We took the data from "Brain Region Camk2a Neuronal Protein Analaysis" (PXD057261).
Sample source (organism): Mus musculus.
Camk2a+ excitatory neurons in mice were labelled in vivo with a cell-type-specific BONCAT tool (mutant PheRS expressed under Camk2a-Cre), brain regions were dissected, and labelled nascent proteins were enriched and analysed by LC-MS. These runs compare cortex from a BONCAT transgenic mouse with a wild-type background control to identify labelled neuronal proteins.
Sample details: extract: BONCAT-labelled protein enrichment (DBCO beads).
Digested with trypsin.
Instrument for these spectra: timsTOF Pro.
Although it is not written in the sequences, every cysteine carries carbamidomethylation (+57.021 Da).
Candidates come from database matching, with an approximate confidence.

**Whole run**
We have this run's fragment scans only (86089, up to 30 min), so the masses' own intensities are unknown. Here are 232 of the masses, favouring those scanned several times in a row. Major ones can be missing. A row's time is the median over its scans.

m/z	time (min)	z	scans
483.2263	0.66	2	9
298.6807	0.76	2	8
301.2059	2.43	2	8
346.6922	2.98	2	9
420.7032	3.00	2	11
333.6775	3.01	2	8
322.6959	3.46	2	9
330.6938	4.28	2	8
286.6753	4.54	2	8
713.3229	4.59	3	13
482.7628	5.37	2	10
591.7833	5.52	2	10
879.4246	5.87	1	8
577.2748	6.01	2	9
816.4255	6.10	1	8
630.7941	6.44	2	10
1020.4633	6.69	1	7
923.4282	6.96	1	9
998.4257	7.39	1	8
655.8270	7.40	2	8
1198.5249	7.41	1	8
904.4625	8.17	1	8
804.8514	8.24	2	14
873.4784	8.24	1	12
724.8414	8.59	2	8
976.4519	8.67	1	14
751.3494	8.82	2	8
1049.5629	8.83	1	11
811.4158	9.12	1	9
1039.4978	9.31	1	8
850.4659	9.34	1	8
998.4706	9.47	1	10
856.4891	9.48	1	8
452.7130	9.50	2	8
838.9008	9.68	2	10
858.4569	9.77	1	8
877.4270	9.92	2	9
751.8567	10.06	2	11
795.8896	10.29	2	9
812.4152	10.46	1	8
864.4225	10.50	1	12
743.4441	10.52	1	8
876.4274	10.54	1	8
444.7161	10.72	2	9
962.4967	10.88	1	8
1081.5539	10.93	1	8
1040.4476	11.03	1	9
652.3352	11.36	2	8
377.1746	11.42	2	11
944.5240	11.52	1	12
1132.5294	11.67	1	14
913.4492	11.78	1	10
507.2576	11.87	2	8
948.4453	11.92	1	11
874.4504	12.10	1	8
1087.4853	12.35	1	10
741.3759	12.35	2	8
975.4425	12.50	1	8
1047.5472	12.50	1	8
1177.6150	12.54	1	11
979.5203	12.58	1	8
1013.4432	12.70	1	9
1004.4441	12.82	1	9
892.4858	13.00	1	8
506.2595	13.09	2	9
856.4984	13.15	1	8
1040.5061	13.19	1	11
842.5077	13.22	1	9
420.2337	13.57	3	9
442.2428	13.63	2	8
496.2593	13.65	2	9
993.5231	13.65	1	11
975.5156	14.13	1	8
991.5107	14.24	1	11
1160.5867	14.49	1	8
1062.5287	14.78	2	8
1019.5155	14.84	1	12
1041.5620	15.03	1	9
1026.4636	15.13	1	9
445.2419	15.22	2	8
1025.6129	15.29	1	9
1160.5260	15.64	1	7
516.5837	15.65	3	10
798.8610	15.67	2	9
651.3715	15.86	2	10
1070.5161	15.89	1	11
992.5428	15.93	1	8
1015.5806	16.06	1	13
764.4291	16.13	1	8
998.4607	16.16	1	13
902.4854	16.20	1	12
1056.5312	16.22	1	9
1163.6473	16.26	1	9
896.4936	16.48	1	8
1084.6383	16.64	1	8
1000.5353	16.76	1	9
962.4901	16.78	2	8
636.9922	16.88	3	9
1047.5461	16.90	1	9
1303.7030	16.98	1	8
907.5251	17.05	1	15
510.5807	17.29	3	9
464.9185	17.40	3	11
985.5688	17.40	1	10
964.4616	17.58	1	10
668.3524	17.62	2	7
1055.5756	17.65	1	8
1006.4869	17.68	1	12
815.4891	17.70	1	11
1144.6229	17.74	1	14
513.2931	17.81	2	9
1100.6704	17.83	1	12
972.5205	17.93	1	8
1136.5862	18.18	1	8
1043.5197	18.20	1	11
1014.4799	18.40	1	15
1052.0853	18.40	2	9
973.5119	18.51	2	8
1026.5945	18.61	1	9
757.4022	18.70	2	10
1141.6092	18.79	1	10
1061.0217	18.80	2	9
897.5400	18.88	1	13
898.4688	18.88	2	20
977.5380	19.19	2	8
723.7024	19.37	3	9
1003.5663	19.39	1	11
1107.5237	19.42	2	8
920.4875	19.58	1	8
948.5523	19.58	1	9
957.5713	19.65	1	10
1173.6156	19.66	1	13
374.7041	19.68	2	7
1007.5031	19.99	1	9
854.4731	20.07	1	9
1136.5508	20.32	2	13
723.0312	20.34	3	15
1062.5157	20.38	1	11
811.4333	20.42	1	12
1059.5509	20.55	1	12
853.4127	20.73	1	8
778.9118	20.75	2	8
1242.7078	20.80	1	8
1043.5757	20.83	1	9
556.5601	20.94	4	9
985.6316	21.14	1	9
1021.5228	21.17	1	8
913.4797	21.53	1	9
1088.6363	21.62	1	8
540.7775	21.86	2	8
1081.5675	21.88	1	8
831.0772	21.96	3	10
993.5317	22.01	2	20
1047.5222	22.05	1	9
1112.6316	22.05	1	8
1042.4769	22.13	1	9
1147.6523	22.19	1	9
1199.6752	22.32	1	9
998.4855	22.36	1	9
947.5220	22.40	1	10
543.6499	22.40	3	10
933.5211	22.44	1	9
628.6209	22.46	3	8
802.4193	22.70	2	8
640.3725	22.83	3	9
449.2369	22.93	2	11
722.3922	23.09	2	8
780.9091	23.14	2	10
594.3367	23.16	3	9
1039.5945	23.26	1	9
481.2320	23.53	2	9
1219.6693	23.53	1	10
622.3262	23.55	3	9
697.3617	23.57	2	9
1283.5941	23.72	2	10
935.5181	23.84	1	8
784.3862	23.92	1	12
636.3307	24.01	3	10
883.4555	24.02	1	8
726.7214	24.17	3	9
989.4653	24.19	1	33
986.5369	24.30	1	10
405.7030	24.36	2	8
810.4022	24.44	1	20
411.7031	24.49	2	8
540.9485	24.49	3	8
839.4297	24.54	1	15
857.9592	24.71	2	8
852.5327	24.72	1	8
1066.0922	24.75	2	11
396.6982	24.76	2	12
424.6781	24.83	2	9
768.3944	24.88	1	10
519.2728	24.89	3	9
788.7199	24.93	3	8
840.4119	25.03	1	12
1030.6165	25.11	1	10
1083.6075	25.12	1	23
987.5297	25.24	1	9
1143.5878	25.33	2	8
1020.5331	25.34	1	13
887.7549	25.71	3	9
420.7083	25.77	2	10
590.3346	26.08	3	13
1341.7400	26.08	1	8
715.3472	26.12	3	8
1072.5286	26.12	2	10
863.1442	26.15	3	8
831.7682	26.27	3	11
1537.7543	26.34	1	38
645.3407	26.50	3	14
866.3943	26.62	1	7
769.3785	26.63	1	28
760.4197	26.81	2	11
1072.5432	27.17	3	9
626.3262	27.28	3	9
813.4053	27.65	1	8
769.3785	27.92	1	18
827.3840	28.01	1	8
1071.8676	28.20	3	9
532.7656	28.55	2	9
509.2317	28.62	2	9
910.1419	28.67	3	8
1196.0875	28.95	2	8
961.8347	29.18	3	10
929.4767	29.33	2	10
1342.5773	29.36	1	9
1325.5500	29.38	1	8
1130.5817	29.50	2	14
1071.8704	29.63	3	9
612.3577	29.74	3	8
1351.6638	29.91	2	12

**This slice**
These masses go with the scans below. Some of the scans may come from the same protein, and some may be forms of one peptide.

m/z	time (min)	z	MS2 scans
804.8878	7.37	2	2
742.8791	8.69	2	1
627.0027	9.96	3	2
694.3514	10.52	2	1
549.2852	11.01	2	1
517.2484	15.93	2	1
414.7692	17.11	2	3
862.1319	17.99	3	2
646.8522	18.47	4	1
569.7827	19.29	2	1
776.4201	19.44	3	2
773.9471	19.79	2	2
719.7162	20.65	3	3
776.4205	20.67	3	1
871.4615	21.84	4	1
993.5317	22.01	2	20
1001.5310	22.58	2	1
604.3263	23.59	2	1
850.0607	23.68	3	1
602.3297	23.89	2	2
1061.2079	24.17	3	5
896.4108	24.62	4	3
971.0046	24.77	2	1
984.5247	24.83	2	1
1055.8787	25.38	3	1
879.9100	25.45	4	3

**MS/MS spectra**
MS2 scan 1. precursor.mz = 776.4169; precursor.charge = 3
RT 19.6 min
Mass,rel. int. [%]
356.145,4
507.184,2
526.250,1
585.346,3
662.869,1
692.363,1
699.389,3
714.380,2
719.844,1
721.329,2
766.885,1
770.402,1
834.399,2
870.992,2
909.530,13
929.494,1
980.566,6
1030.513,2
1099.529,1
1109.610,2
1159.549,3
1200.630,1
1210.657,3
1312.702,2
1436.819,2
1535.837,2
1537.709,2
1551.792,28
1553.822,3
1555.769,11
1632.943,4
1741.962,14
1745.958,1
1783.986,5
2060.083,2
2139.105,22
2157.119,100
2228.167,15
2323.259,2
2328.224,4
Putative peptide: VAPEEHPMLLTEAPLNPKANR
Chance of being right: 99%
Assigned peaks: [(585.346, "y5"), (699.389, "y6"), (909.530, "y8"), (980.566, "y9"), (1109.610, "y10"), (1210.657, "y11"), (1436.819, "y13"), (2060.083, "y18"), (1030.513, "y18^2"), (2157.119, "y19"), (2228.167, "y20"), (526.250, "b5"), (1783.986, "y16-H2O"), (2139.105, "y19-H2O"), (1200.630, "b11-H2O"), (770.402, "precursor-H2O^3"), (356.145, "int(PEE)")]

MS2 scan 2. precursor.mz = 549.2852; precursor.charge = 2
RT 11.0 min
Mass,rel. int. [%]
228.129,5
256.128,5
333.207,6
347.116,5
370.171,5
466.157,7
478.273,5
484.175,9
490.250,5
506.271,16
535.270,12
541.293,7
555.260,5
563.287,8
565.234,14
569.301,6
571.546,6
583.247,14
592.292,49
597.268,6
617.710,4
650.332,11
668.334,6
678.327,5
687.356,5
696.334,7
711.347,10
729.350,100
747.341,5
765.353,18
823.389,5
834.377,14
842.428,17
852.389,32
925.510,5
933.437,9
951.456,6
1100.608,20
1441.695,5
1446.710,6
Putative peptide: [Formyl]-NIIHGSDSVK
Chance of being right: 85%
Assigned peaks: [(333.207, "y3"), (535.270, "y5"), (592.292, "y6"), (729.350, "y7"), (842.428, "y8"), (478.273, "y9^2"), (256.128, "b2"), (506.271, "b4"), (563.287, "b5"), (650.332, "b6"), (765.353, "b7"), (852.389, "b8"), (951.456, "b9"), (711.347, "y7-H2O"), (747.341, "b7-H2O"), (834.377, "b8-H2O"), (933.437, "b9-H2O"), (347.116, "int(GSDS)")]

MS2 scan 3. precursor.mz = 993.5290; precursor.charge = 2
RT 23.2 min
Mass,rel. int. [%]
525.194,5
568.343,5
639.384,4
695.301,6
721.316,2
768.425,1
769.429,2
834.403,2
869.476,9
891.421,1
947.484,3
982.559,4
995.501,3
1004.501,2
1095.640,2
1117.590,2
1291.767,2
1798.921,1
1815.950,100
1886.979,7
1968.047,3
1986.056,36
Against scan 1, the neutral mass is about 341.19 Da lighter. Moved by the same mass: that scan's y8 to 568.343 (y5 here), y9 to 639.384 (y6 here), y10 to 768.425 (y7 here), y11 to 869.476 (y8 here), y13 to 1095.640 (y10 here).
Putative peptide: VAPEEHPMLLTEAPLNPK
Chance of being right: 90%
Assigned peaks: [(568.343, "y5"), (639.384, "y6"), (768.425, "y7"), (869.476, "y8"), (982.559, "y9"), (1095.640, "y10"), (1815.950, "y16"), (1886.979, "y17"), (1004.501, "b9"), (1117.590, "b10"), (1798.921, "y16-NH3")]

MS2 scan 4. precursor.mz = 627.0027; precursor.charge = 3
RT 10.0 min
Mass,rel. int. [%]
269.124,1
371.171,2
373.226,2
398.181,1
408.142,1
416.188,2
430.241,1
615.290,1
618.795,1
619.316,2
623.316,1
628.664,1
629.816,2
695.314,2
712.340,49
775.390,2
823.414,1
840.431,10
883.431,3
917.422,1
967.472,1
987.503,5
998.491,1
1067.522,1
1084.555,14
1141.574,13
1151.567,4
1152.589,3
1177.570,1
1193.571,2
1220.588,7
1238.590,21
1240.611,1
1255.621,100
Putative peptide: no confident match

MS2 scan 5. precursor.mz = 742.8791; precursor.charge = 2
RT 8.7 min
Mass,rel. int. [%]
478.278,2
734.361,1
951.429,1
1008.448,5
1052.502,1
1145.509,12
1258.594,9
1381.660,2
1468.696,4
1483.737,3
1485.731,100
Putative peptide: NIIHGSDSVKSAEK
Chance of being right: 60%
Assigned peaks: [(478.278, "b4"), (734.361, "precursor-NH3^2")]

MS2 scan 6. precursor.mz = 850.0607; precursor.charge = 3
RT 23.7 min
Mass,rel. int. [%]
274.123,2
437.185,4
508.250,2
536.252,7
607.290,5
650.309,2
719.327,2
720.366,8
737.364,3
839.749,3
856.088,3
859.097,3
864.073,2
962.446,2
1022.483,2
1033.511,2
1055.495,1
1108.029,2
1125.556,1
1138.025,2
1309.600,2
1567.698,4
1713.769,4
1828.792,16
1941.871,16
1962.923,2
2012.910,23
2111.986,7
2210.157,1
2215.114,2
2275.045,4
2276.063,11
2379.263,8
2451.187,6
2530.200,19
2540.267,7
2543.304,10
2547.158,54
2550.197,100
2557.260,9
Putative peptide: LCYVALDFEQEM[Oxidation]AT[Dehydrated]AASSSSLEK
Chance of being right: 30%
Assigned peaks: [(737.364, "y7"), (1033.511, "y11"), (1309.600, "y13"), (719.327, "y14^2"), (1713.769, "y16"), (1828.792, "y17"), (1941.871, "y18"), (2012.910, "y19"), (2111.986, "y20"), (2275.045, "y21"), (1138.025, "y21^2"), (274.123, "b2"), (437.185, "b3"), (536.252, "b4"), (607.290, "b5"), (720.366, "b6"), (508.250, "y11-H2O^2"), (962.446, "y18-H2O^2"), (2276.063, "y21 M+1")]

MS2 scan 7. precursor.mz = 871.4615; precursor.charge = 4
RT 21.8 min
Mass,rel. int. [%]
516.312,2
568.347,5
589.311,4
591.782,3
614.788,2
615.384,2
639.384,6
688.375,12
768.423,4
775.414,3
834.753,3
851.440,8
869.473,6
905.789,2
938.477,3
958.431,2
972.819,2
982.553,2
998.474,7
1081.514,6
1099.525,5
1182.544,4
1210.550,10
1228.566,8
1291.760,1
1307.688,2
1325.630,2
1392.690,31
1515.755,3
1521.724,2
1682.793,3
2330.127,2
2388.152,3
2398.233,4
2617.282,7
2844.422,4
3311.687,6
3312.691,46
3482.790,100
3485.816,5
Compared with scan 3, this peptide measures about 1496.77 Da heavier. Shared peaks include that scan's y5, y6, y7, y8 and y9.
Putative peptide: IWHHTFYNELRVAPEEHPMLLTEAPLNPK
Chance of being right: 90%
Assigned peaks: [(568.347, "y5"), (639.384, "y6"), (768.423, "y7"), (869.473, "y8"), (982.553, "y9"), (1099.525, "b8"), (1228.566, "b9"), (614.788, "b9^2"), (2388.152, "b19"), (905.789, "b22^3"), (2844.422, "b23"), (851.440, "y15-NH3^2"), (1081.514, "b8-H2O"), (1210.550, "b9-H2O"), (938.477, "b15-H2O^2"), (3482.790, "precursor")]

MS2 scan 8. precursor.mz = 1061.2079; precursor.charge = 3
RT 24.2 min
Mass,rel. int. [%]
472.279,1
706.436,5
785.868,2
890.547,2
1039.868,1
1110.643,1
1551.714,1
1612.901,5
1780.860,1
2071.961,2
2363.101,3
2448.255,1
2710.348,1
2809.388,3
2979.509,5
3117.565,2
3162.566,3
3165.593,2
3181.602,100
Putative peptide: TTGIVM[Oxidation]DSGD[Dehydrated]GVTHTVPIYEGYALPHAILR
Chance of being right: 10%
Lower-ranked matches: TTGIVM[Oxidation]DSGDGVT[Dehydrated]HTVPIYEGYALPHAILR, 10%; TTGIVM[Oxidation]DSGDGVTHT[Dehydrated]VPIYEGYALPHAILR, 10%; TTGIVM[Oxidation]DS[Dehydrated]GDGVTHTVPIYEGYALPHAILR, 5%
The doubt is over which residue is modified.
Assigned peaks for the first candidate: [(706.436, "y6"), (890.547, "y8"), (1110.643, "y10"), (1612.901, "y14"), (2448.255, "y23"), (2710.348, "y25"), (2809.388, "y26"), (2979.509, "y28"), (472.279, "b5"), (2071.961, "b20"), (2363.101, "b23"), (1551.714, "b16-H2O"), (1039.868, "precursor-CH4SO^3"), (3181.602, "precursor")]

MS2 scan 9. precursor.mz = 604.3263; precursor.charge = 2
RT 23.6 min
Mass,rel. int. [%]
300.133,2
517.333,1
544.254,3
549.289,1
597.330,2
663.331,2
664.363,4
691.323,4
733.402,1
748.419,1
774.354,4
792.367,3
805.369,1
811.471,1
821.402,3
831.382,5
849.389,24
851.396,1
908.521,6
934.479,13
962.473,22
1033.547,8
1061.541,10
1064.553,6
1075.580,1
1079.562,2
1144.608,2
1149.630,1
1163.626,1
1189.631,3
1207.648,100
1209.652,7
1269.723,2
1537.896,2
Putative peptide: [Formyl]-DRPFFTGLVK
Chance of being right: 75%
Assigned peaks: [(517.333, "y5"), (811.471, "y7"), (908.521, "y8"), (300.133, "b2"), (544.254, "b4"), (691.323, "b5"), (792.367, "b6"), (849.389, "b7"), (962.473, "b8"), (1061.541, "b9"), (774.354, "b6-H2O"), (831.382, "b7-H2O"), (934.479, "a8"), (1033.547, "a9"), (1207.648, "precursor")]

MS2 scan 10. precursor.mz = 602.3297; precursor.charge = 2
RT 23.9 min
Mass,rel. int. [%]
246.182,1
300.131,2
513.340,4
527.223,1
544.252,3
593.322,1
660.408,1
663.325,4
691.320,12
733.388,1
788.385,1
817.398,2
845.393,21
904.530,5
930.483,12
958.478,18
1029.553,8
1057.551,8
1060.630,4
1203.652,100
Putative peptide: [Formyl]-DRPFFPGLVK
Chance of being right: 80%
Assigned peaks: [(246.182, "y2"), (513.340, "y5"), (660.408, "y6"), (904.530, "y8"), (1060.630, "y9"), (300.131, "b2"), (544.252, "b4"), (691.320, "b5"), (845.393, "b7"), (958.478, "b8"), (1057.551, "b9"), (527.223, "b4-NH3"), (663.325, "a5"), (817.398, "a7"), (930.483, "a8"), (1029.553, "a9"), (593.322, "precursor-H2O^2"), (1203.652, "precursor")]

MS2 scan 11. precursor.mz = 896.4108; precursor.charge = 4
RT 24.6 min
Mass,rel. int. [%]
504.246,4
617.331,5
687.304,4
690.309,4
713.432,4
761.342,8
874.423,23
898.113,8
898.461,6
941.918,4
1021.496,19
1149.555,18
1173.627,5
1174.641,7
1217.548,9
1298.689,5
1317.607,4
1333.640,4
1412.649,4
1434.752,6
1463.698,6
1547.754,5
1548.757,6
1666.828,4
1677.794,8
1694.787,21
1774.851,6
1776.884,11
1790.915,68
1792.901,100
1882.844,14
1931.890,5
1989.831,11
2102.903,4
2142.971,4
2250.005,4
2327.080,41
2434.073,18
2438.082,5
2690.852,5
Putative peptide: FRCPEALFQPSFLGM[Dioxidation]ESCGIHETTFNSIM[Oxidation]K
Chance of being right: 30%
Assigned peaks: [(1989.831, "y17"), (2102.903, "y18"), (2250.005, "y19"), (2434.073, "y21"), (1217.548, "y21^2"), (690.309, "b5"), (761.342, "b6"), (874.423, "b7"), (1021.496, "b8"), (1149.555, "b9"), (1333.640, "b11"), (1463.698, "b12-NH3")]

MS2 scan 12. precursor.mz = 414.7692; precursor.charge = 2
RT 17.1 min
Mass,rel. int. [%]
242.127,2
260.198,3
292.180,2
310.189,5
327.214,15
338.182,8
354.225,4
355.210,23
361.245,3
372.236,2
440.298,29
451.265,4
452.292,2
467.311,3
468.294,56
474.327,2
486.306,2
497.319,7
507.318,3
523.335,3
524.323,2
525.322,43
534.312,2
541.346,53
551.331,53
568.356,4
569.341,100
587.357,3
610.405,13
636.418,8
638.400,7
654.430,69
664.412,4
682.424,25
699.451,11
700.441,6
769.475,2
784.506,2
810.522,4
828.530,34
Putative peptide: [Formyl]-RGILTLK
Chance of being right: 75%
Assigned peaks: [(260.198, "y2"), (361.245, "y3"), (474.327, "y4"), (242.127, "b2"), (355.210, "b3"), (468.294, "b4"), (569.341, "b5"), (682.424, "b6"), (338.182, "b3-NH3"), (451.265, "b4-NH3"), (551.331, "b5-H2O"), (664.412, "b6-H2O"), (327.214, "a3"), (440.298, "a4"), (541.346, "a5"), (654.430, "a6"), (828.530, "precursor")]

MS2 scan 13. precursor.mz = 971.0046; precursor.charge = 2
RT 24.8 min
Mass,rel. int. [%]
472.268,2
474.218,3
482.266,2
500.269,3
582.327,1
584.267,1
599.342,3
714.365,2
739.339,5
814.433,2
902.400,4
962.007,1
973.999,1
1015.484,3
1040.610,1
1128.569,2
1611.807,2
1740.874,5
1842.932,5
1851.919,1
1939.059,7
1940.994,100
Putative peptide: VTEGLVDVILYHQPDDK
Chance of being right: 99%
Assigned peaks: [(474.218, "y4"), (739.339, "y6"), (902.400, "y7"), (1015.484, "y8"), (1128.569, "y9"), (1740.874, "y15"), (500.269, "b5"), (599.342, "b6"), (714.365, "b7"), (584.267, "y5-H2O"), (482.266, "b5-H2O"), (962.007, "precursor-H2O^2"), (1940.994, "precursor")]

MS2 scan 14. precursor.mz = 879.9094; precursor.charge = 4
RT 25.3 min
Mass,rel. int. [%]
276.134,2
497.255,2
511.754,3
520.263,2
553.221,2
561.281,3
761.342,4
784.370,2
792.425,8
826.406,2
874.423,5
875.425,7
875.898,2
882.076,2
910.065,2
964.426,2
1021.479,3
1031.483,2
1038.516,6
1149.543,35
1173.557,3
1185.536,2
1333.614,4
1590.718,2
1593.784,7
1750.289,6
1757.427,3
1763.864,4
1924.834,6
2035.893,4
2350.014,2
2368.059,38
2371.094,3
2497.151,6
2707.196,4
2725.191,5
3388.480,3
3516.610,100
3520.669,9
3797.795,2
Putative peptide: FRCPEALFQPSFLGMESCGIHET[Dehydrated]TFNSIMK
Chance of being right: 10%
Lower-ranked matches: FRCPEALFQPSFLGMESCGIHETT[Dehydrated]FNSIMK, 10%; FRCPEALFQPSFLGMES[Dehydrated]CGIHETTFNSIMK, 5%; FRCPEALFQPSFLGMESCGIHETTFNS[Dehydrated]IMK, 5%
The doubt is over which residue is modified.
Assigned peaks for the first candidate: [(2368.059, "y21"), (761.342, "b6"), (874.423, "b7"), (1021.479, "b8"), (1149.543, "b9"), (1333.614, "b11"), (1593.784, "b13"), (2350.014, "y21-H2O"), (1763.864, "b15-H2O"), (875.425, "precursor-H2O^4"), (3516.610, "precursor")]

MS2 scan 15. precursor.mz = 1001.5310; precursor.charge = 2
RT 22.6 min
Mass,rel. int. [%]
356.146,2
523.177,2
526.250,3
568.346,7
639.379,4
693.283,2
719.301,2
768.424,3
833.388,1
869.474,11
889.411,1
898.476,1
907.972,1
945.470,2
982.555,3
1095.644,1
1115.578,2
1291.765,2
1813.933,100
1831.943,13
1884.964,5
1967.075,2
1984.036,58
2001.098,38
Relative to scan 3, this peptide measures about 16.00 Da heavier. The peaks in common include that scan's y5, y6, y7, y8, y9 and y10. Moved by the same mass: scan 3's y16 to 1831.943.
Putative peptide: VAPEEHPM[Oxidation]LLTEAPLNPK
Chance of being right: 90%
Assigned peaks: [(568.346, "y5"), (639.379, "y6"), (768.424, "y7"), (869.474, "y8"), (982.555, "y9"), (1095.644, "y10"), (1831.943, "y16"), (526.250, "b5"), (1813.933, "y16-H2O"), (1884.964, "y17-H2O"), (356.146, "int(PEE)")]

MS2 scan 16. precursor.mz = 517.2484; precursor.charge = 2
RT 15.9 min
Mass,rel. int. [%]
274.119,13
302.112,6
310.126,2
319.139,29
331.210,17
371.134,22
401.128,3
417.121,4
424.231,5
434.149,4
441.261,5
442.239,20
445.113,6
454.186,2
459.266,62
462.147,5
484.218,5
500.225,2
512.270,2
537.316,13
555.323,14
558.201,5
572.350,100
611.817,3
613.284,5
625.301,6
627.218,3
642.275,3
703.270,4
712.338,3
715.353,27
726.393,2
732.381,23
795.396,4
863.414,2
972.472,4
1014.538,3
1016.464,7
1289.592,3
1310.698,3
Putative peptide: GD[Dehydrated]FCIQVGR
Chance of being right: 85%
Assigned peaks: [(331.210, "y3"), (459.266, "y4"), (572.350, "y5"), (732.381, "y6"), (302.112, "b3"), (462.147, "b4"), (442.239, "y4-NH3"), (555.323, "y5-NH3"), (715.353, "y6-NH3"), (274.119, "a3"), (434.149, "a4")]

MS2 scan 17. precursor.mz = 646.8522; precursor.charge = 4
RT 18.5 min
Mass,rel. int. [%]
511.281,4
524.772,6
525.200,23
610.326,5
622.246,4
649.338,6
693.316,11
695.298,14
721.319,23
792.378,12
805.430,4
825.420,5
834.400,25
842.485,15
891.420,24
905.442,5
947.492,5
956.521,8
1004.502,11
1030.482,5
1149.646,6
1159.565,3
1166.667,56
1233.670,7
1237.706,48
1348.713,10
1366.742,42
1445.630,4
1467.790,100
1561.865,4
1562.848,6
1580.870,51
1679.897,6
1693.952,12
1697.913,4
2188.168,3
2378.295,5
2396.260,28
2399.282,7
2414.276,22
Against scan 1, the neutral mass is about 257.15 Da heavier. Moved by the same mass: scan 1's y5 to 842.485 (y7 here), y6 to 956.521 (y8 here), y8 to 1166.667 (y10 here), y9 to 1237.706 (y11 here), y10 to 1366.742 (y12 here).
Putative peptide: VAPEEHPMLLTEAPLNPKANREK
Chance of being right: 90%
Assigned peaks: [(842.485, "y7"), (956.521, "y8"), (1166.667, "y10"), (1237.706, "y11"), (1366.742, "y12"), (1467.790, "y13"), (1580.870, "y14"), (1693.952, "y15"), (2188.168, "y19"), (2414.276, "y21"), (805.430, "y21^3"), (891.420, "b8"), (1004.502, "b9"), (1149.646, "y10-NH3"), (1348.713, "y12-H2O"), (1562.848, "y14-H2O"), (2396.260, "y21-H2O")]

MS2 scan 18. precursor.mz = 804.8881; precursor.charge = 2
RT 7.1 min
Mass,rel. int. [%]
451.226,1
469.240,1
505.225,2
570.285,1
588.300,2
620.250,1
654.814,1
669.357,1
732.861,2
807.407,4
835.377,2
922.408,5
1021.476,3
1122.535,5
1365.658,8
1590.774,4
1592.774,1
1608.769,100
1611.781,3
Putative peptide: GSVGSVTVSSKDNDEK
Chance of being right: 99%
Assigned peaks: [(505.225, "y4"), (620.250, "y5"), (835.377, "y7"), (922.408, "y8"), (1021.476, "y9"), (1122.535, "y10"), (654.814, "y12^2"), (1365.658, "y13"), (732.861, "y14^2"), (588.300, "b7"), (469.240, "b6-H2O"), (570.285, "b7-H2O"), (669.357, "b8-H2O"), (1608.769, "precursor")]

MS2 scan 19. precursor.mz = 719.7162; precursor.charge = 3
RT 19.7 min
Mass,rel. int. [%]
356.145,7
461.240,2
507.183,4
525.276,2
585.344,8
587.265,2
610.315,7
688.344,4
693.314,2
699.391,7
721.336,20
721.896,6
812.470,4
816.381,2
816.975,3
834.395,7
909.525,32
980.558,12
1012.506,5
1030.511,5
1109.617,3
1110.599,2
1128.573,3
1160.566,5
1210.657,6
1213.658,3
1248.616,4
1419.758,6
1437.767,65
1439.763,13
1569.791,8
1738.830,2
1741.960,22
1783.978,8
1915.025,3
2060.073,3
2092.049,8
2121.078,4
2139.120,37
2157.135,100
Against scan 1, the neutral mass is about 170.10 Da lighter. Shared peaks include scan 1's y5, y6, y8, y9, y10, y11 and y18. Moved by the same mass: scan 1's b5 to 356.145 (b3 here).
Putative peptide: PEEHPMLLTEAPLNPKANR
Chance of being right: 90%
Assigned peaks: [(585.344, "y5"), (699.391, "y6"), (812.470, "y7"), (909.525, "y8"), (980.558, "y9"), (1109.617, "y10"), (1210.657, "y11"), (2060.073, "y18"), (356.145, "b3"), (834.395, "b7"), (1248.616, "b11"), (1783.978, "y16-H2O"), (816.381, "b7-H2O"), (1030.511, "b9-H2O")]

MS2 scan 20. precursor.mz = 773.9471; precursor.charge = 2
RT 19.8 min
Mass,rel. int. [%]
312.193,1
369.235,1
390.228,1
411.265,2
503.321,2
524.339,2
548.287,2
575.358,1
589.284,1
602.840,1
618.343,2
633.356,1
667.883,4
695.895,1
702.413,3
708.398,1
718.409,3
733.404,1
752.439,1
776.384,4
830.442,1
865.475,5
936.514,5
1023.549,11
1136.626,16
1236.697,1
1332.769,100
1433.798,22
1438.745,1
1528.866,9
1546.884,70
Putative peptide: ITPVLSAYQALKDK
Chance of being right: 99%
Assigned peaks: [(390.228, "y3"), (503.321, "y4"), (702.413, "y6"), (865.475, "y7"), (936.514, "y8"), (1023.549, "y9"), (1136.626, "y10"), (618.343, "y11^2"), (1332.769, "y12"), (1433.798, "y13"), (312.193, "b3"), (411.265, "b4"), (524.339, "b5"), (708.398, "y13-H2O^2"), (1546.884, "precursor")]

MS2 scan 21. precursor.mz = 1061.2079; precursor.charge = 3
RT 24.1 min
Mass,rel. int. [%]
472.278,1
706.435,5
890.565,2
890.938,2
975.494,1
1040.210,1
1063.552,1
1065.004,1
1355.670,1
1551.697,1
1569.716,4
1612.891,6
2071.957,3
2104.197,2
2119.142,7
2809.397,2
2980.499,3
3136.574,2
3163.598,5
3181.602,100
Putative peptide: TTGIVM[Oxidation]D[Dehydrated]SGDGVTHTVPIYEGYALPHAILR
Chance of being right: 10%
Lower-ranked matches: TTGIVM[Oxidation]DSGD[Dehydrated]GVTHTVPIYEGYALPHAILR, 10%; TTGIVM[Oxidation]DSGDGVTHT[Dehydrated]VPIYEGYALPHAILR, 5%; TTGIVM[Oxidation]DSGDGVT[Dehydrated]HTVPIYEGYALPHAILR, 5%
The doubt is over which residue is modified.
Assigned peaks for the first candidate: [(706.435, "y6"), (890.565, "y8"), (1612.891, "y14"), (2809.397, "y26"), (472.278, "b5"), (1569.716, "b16"), (2071.957, "b20"), (1065.004, "b21^2"), (1355.670, "b26^2"), (1551.697, "b16-H2O"), (3181.602, "precursor")]

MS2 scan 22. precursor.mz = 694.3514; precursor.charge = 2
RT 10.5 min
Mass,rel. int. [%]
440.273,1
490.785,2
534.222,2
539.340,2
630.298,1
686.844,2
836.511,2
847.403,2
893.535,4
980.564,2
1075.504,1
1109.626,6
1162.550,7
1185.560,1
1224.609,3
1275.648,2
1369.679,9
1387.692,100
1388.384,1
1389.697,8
Putative peptide: YDESGPSIVHRK
Chance of being right: 90%
Assigned peaks: [(440.273, "y3"), (539.340, "y4"), (836.511, "y7"), (893.535, "y8"), (980.564, "y9"), (490.785, "y9^2"), (1387.692, "precursor")]

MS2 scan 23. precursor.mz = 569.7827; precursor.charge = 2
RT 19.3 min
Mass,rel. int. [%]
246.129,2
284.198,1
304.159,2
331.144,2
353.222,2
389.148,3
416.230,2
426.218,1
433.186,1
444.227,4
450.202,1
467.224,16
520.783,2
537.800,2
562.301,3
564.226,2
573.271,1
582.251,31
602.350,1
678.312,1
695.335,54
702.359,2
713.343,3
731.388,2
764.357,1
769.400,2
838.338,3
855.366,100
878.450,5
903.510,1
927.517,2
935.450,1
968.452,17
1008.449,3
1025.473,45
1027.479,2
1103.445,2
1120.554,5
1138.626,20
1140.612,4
Putative peptide: LGICLDYER
Chance of being right: 99%
Assigned peaks: [(304.159, "y2"), (467.224, "y3"), (582.251, "y4"), (695.335, "y5"), (855.366, "y6"), (968.452, "y7"), (1025.473, "y8"), (284.198, "b3"), (444.227, "b4"), (450.202, "y3-NH3"), (678.312, "y5-NH3"), (838.338, "y6-NH3"), (1008.449, "y8-NH3"), (426.218, "b4-H2O"), (416.230, "a4"), (331.144, "int(GIC)"), (389.148, "int(CLD)")]

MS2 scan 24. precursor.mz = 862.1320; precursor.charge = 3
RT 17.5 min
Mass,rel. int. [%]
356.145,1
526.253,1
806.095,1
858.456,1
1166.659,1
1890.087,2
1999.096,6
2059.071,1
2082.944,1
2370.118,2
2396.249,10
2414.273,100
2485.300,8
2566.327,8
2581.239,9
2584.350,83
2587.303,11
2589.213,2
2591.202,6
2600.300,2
Against scan 1, this peptide measures about 257.15 Da heavier. The peaks in common include scan 1's b5. Moved by the same mass: that scan's y8 to 1166.659 (y10 here), y19 to 2414.273 (y21 here), y20 to 2485.300 (y22 here).
Putative peptide: VAPEEHPMLLTEAPLNPKANREK
Chance of being right: 60%
Assigned peaks: [(1166.659, "y10"), (2059.071, "y18"), (2414.273, "y21"), (2485.300, "y22"), (526.253, "b5"), (2396.249, "y21-H2O"), (2584.350, "precursor"), (356.145, "int(PEE)")]

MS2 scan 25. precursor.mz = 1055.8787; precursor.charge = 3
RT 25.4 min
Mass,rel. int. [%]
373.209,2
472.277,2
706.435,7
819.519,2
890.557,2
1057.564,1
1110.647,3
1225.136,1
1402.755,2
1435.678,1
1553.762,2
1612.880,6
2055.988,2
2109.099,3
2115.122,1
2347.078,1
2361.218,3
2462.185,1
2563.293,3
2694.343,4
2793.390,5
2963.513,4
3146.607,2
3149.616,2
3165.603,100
Putative peptide: TTGIVMDSGD[Dehydrated]GVTHTVPIYEGYALPHAILR
Chance of being right: 10%
Lower-ranked matches: TTGIVMDSGDGVTHT[Dehydrated]VPIYEGYALPHAILR, 10%; TTGIVMDSGDGVT[Dehydrated]HTVPIYEGYALPHAILR, 10%; TTGIVMD[Dehydrated]SGDGVTHTVPIYEGYALPHAILR, 5%
The doubt is over which residue is modified.
Assigned peaks for the first candidate: [(706.435, "y6"), (819.519, "y7"), (890.557, "y8"), (1110.647, "y10"), (1402.755, "y12"), (1612.880, "y14"), (2361.218, "y22"), (2563.293, "y24"), (2694.343, "y25"), (2793.390, "y26"), (2963.513, "y28"), (373.209, "b4"), (472.277, "b5"), (2055.988, "b20"), (2347.078, "b23"), (3165.603, "precursor")]

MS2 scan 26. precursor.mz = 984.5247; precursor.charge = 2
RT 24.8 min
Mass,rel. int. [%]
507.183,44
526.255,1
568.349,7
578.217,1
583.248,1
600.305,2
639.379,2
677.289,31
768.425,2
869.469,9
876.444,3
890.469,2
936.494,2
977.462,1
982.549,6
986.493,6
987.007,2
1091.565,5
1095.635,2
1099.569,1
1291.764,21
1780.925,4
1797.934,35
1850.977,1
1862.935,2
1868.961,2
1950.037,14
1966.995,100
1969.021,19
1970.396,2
Putative peptide: VAPEE[Dehydrated]HPMLLTEAPLNPK
Chance of being right: 15%
Lower-ranked matches: VAPE[Dehydrated]EHPMLLTEAPLNPK, 15%
The doubt is over which residue is modified.
Assigned peaks for the first candidate: [(568.349, "y5"), (639.379, "y6"), (768.425, "y7"), (869.469, "y8"), (982.549, "y9"), (1095.635, "y10"), (1797.934, "y16"), (1868.961, "y17"), (986.493, "b9"), (1099.569, "b10"), (1780.925, "y16-NH3"), (890.469, "y16-H2O^2"), (1850.977, "y17-H2O")]

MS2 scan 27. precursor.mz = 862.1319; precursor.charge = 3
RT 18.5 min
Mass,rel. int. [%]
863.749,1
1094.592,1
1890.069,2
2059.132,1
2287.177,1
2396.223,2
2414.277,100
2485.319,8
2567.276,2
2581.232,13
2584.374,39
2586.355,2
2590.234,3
Putative peptide: VAPEEHPMLLTEAPLNPKANREK
Chance of being right: 60%
Assigned peaks: [(2059.132, "y18"), (1094.592, "y19^2"), (2414.277, "y21"), (2485.319, "y22"), (2396.223, "y21-H2O")]

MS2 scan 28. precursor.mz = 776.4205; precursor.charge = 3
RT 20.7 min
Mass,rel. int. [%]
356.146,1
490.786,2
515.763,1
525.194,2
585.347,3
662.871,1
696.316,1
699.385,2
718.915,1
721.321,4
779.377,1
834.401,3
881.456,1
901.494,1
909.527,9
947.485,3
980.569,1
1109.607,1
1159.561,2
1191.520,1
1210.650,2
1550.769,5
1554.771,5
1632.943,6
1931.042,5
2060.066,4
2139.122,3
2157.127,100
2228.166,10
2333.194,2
The same precursor as scan 1. Shared peaks include that scan's y6, y8, y9, y10, y11, y18, y19 and y20.
Putative peptide: VAPEEHPMLLTEAPLNPKANR
Chance of being right: 90%
Assigned peaks: [(585.347, "y5"), (699.385, "y6"), (909.527, "y8"), (980.569, "y9"), (490.786, "y9^2"), (1109.607, "y10"), (1210.650, "y11"), (718.915, "y13^2"), (901.494, "y16^2"), (1931.042, "y17"), (2060.066, "y18"), (2157.127, "y19"), (2228.166, "y20"), (2139.122, "y19-H2O"), (356.146, "int(PEE)")]

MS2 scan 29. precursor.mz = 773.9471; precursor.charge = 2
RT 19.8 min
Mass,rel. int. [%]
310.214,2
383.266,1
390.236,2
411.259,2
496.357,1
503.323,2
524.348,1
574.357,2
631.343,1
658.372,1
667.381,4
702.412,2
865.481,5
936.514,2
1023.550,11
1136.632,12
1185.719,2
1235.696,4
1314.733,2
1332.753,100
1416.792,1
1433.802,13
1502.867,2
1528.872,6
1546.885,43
The same precursor as scan 20 and at about the same time. Shared peaks include that scan's y4, y6, y7, y8, y9, y10, y12 and y13.
Putative peptide: ITPVLSAYQALKDK
Chance of being right: 99%
Assigned peaks: [(390.236, "y3"), (503.323, "y4"), (574.357, "y5"), (702.412, "y6"), (865.481, "y7"), (936.514, "y8"), (1023.550, "y9"), (1136.632, "y10"), (1235.696, "y11"), (1332.753, "y12"), (1433.802, "y13"), (411.259, "b4"), (524.348, "b5"), (1314.733, "y12-H2O"), (658.372, "y12-NH3^2"), (1416.792, "y13-NH3"), (383.266, "a4"), (1546.885, "precursor"), (310.214, "int(PVL)"), (631.343, "int(PVLSAY)")]

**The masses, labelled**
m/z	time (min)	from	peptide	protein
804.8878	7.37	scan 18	GSVGSVTVSSKDNDEK	Efr3a
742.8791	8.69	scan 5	NIIHGSDSVKSAEK (uncertain)	Nme1, if the peptide is right
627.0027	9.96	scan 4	unknown	-
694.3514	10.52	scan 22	YDESGPSIVHRK	Actg1 (or a close relative)
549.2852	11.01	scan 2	[Formyl]-NIIHGSDSVK	Nme1
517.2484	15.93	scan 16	GD[Dehydrated]FCIQVGR	Nme1 (or a close relative)
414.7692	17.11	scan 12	[Formyl]-RGILTLK (uncertain)	Actg1 (or a close relative), if the peptide is right
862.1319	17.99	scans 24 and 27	VAPEEHPMLLTEAPLNPKANREK (uncertain)	a variant or close relative of Actg1, if the peptide is right
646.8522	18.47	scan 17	VAPEEHPMLLTEAPLNPKANREK	a variant or close relative of Actg1
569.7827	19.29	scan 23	LGICLDYER	Trim46
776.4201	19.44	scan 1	VAPEEHPMLLTEAPLNPKANR	a variant or close relative of Actg1
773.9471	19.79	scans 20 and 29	ITPVLSAYQALKDK	Trim46
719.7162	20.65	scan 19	PEEHPMLLTEAPLNPKANR	a variant or close relative of Actg1
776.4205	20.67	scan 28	VAPEEHPMLLTEAPLNPKANR	a variant or close relative of Actg1
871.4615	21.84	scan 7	IWHHTFYNELRVAPEEHPMLLTEAPLNPK	a variant or close relative of Actg1
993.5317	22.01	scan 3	VAPEEHPMLLTEAPLNPK	a variant or close relative of Actg1
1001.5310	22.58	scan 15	VAPEEHPM[Oxidation]LLTEAPLNPK	a variant or close relative of Actg1
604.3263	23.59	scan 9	[Formyl]-DRPFFTGLVK (uncertain)	Nme1, if the peptide is right
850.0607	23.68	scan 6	LCYVALDFEQEM[Oxidation]AT[Dehydrated]AASSSSLEK (only a guess)	Actg1 (or a close relative), if the peptide is right
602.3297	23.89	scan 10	[Formyl]-DRPFFPGLVK (uncertain)	a variant or close relative of Nme1, if the peptide is right
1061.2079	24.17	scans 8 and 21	TTGIVM[Oxidation]DSGD[Dehydrated]GVTHTVPIYEGYALPHAILR (only a guess)	Actg1 (or a close relative), if the peptide is right
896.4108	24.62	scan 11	FRCPEALFQPSFLGM[Dioxidation]ESCGIHETTFNSIM[Oxidation]K (only a guess)	Actg1 (or a close relative), if the peptide is right
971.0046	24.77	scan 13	VTEGLVDVILYHQPDDK	Hnrnpr
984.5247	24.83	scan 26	VAPEE[Dehydrated]HPMLLTEAPLNPK (only a guess)	a variant or close relative of Actg1, if the peptide is right
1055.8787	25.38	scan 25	TTGIVMDSGD[Dehydrated]GVTHTVPIYEGYALPHAILR (only a guess)	Actg1 (or a close relative), if the peptide is right
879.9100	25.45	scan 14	FRCPEALFQPSFLGMESCGIHET[Dehydrated]TFNSIMK (only a guess)	Actg1 (or a close relative), if the peptide is right

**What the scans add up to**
- Scans 1, 3, 7, 15, 17, 19, 22 and 28: 6 peptides of Actin, cytoplasmic 2 (Actg1, P63260) or of its close relatives. Scans 6, 8, 11, 12, 14, 21, 24, 25, 26 and 27 may belong here too.
- Scans 2 and 16: 2 peptides of Nucleoside diphosphate kinase A (Nme1, P15532). These scans cover residues 106-124 of its 152 residues. 1 of the peptides could also come from a close relative. Scans 5, 9 and 10 may belong here too.
- Scans 20, 23 and 29: 2 peptides of Tripartite motif-containing protein 46 (Trim46, Q7TNM2). These scans cover residues 260-273 and 691-699 of its 759 residues.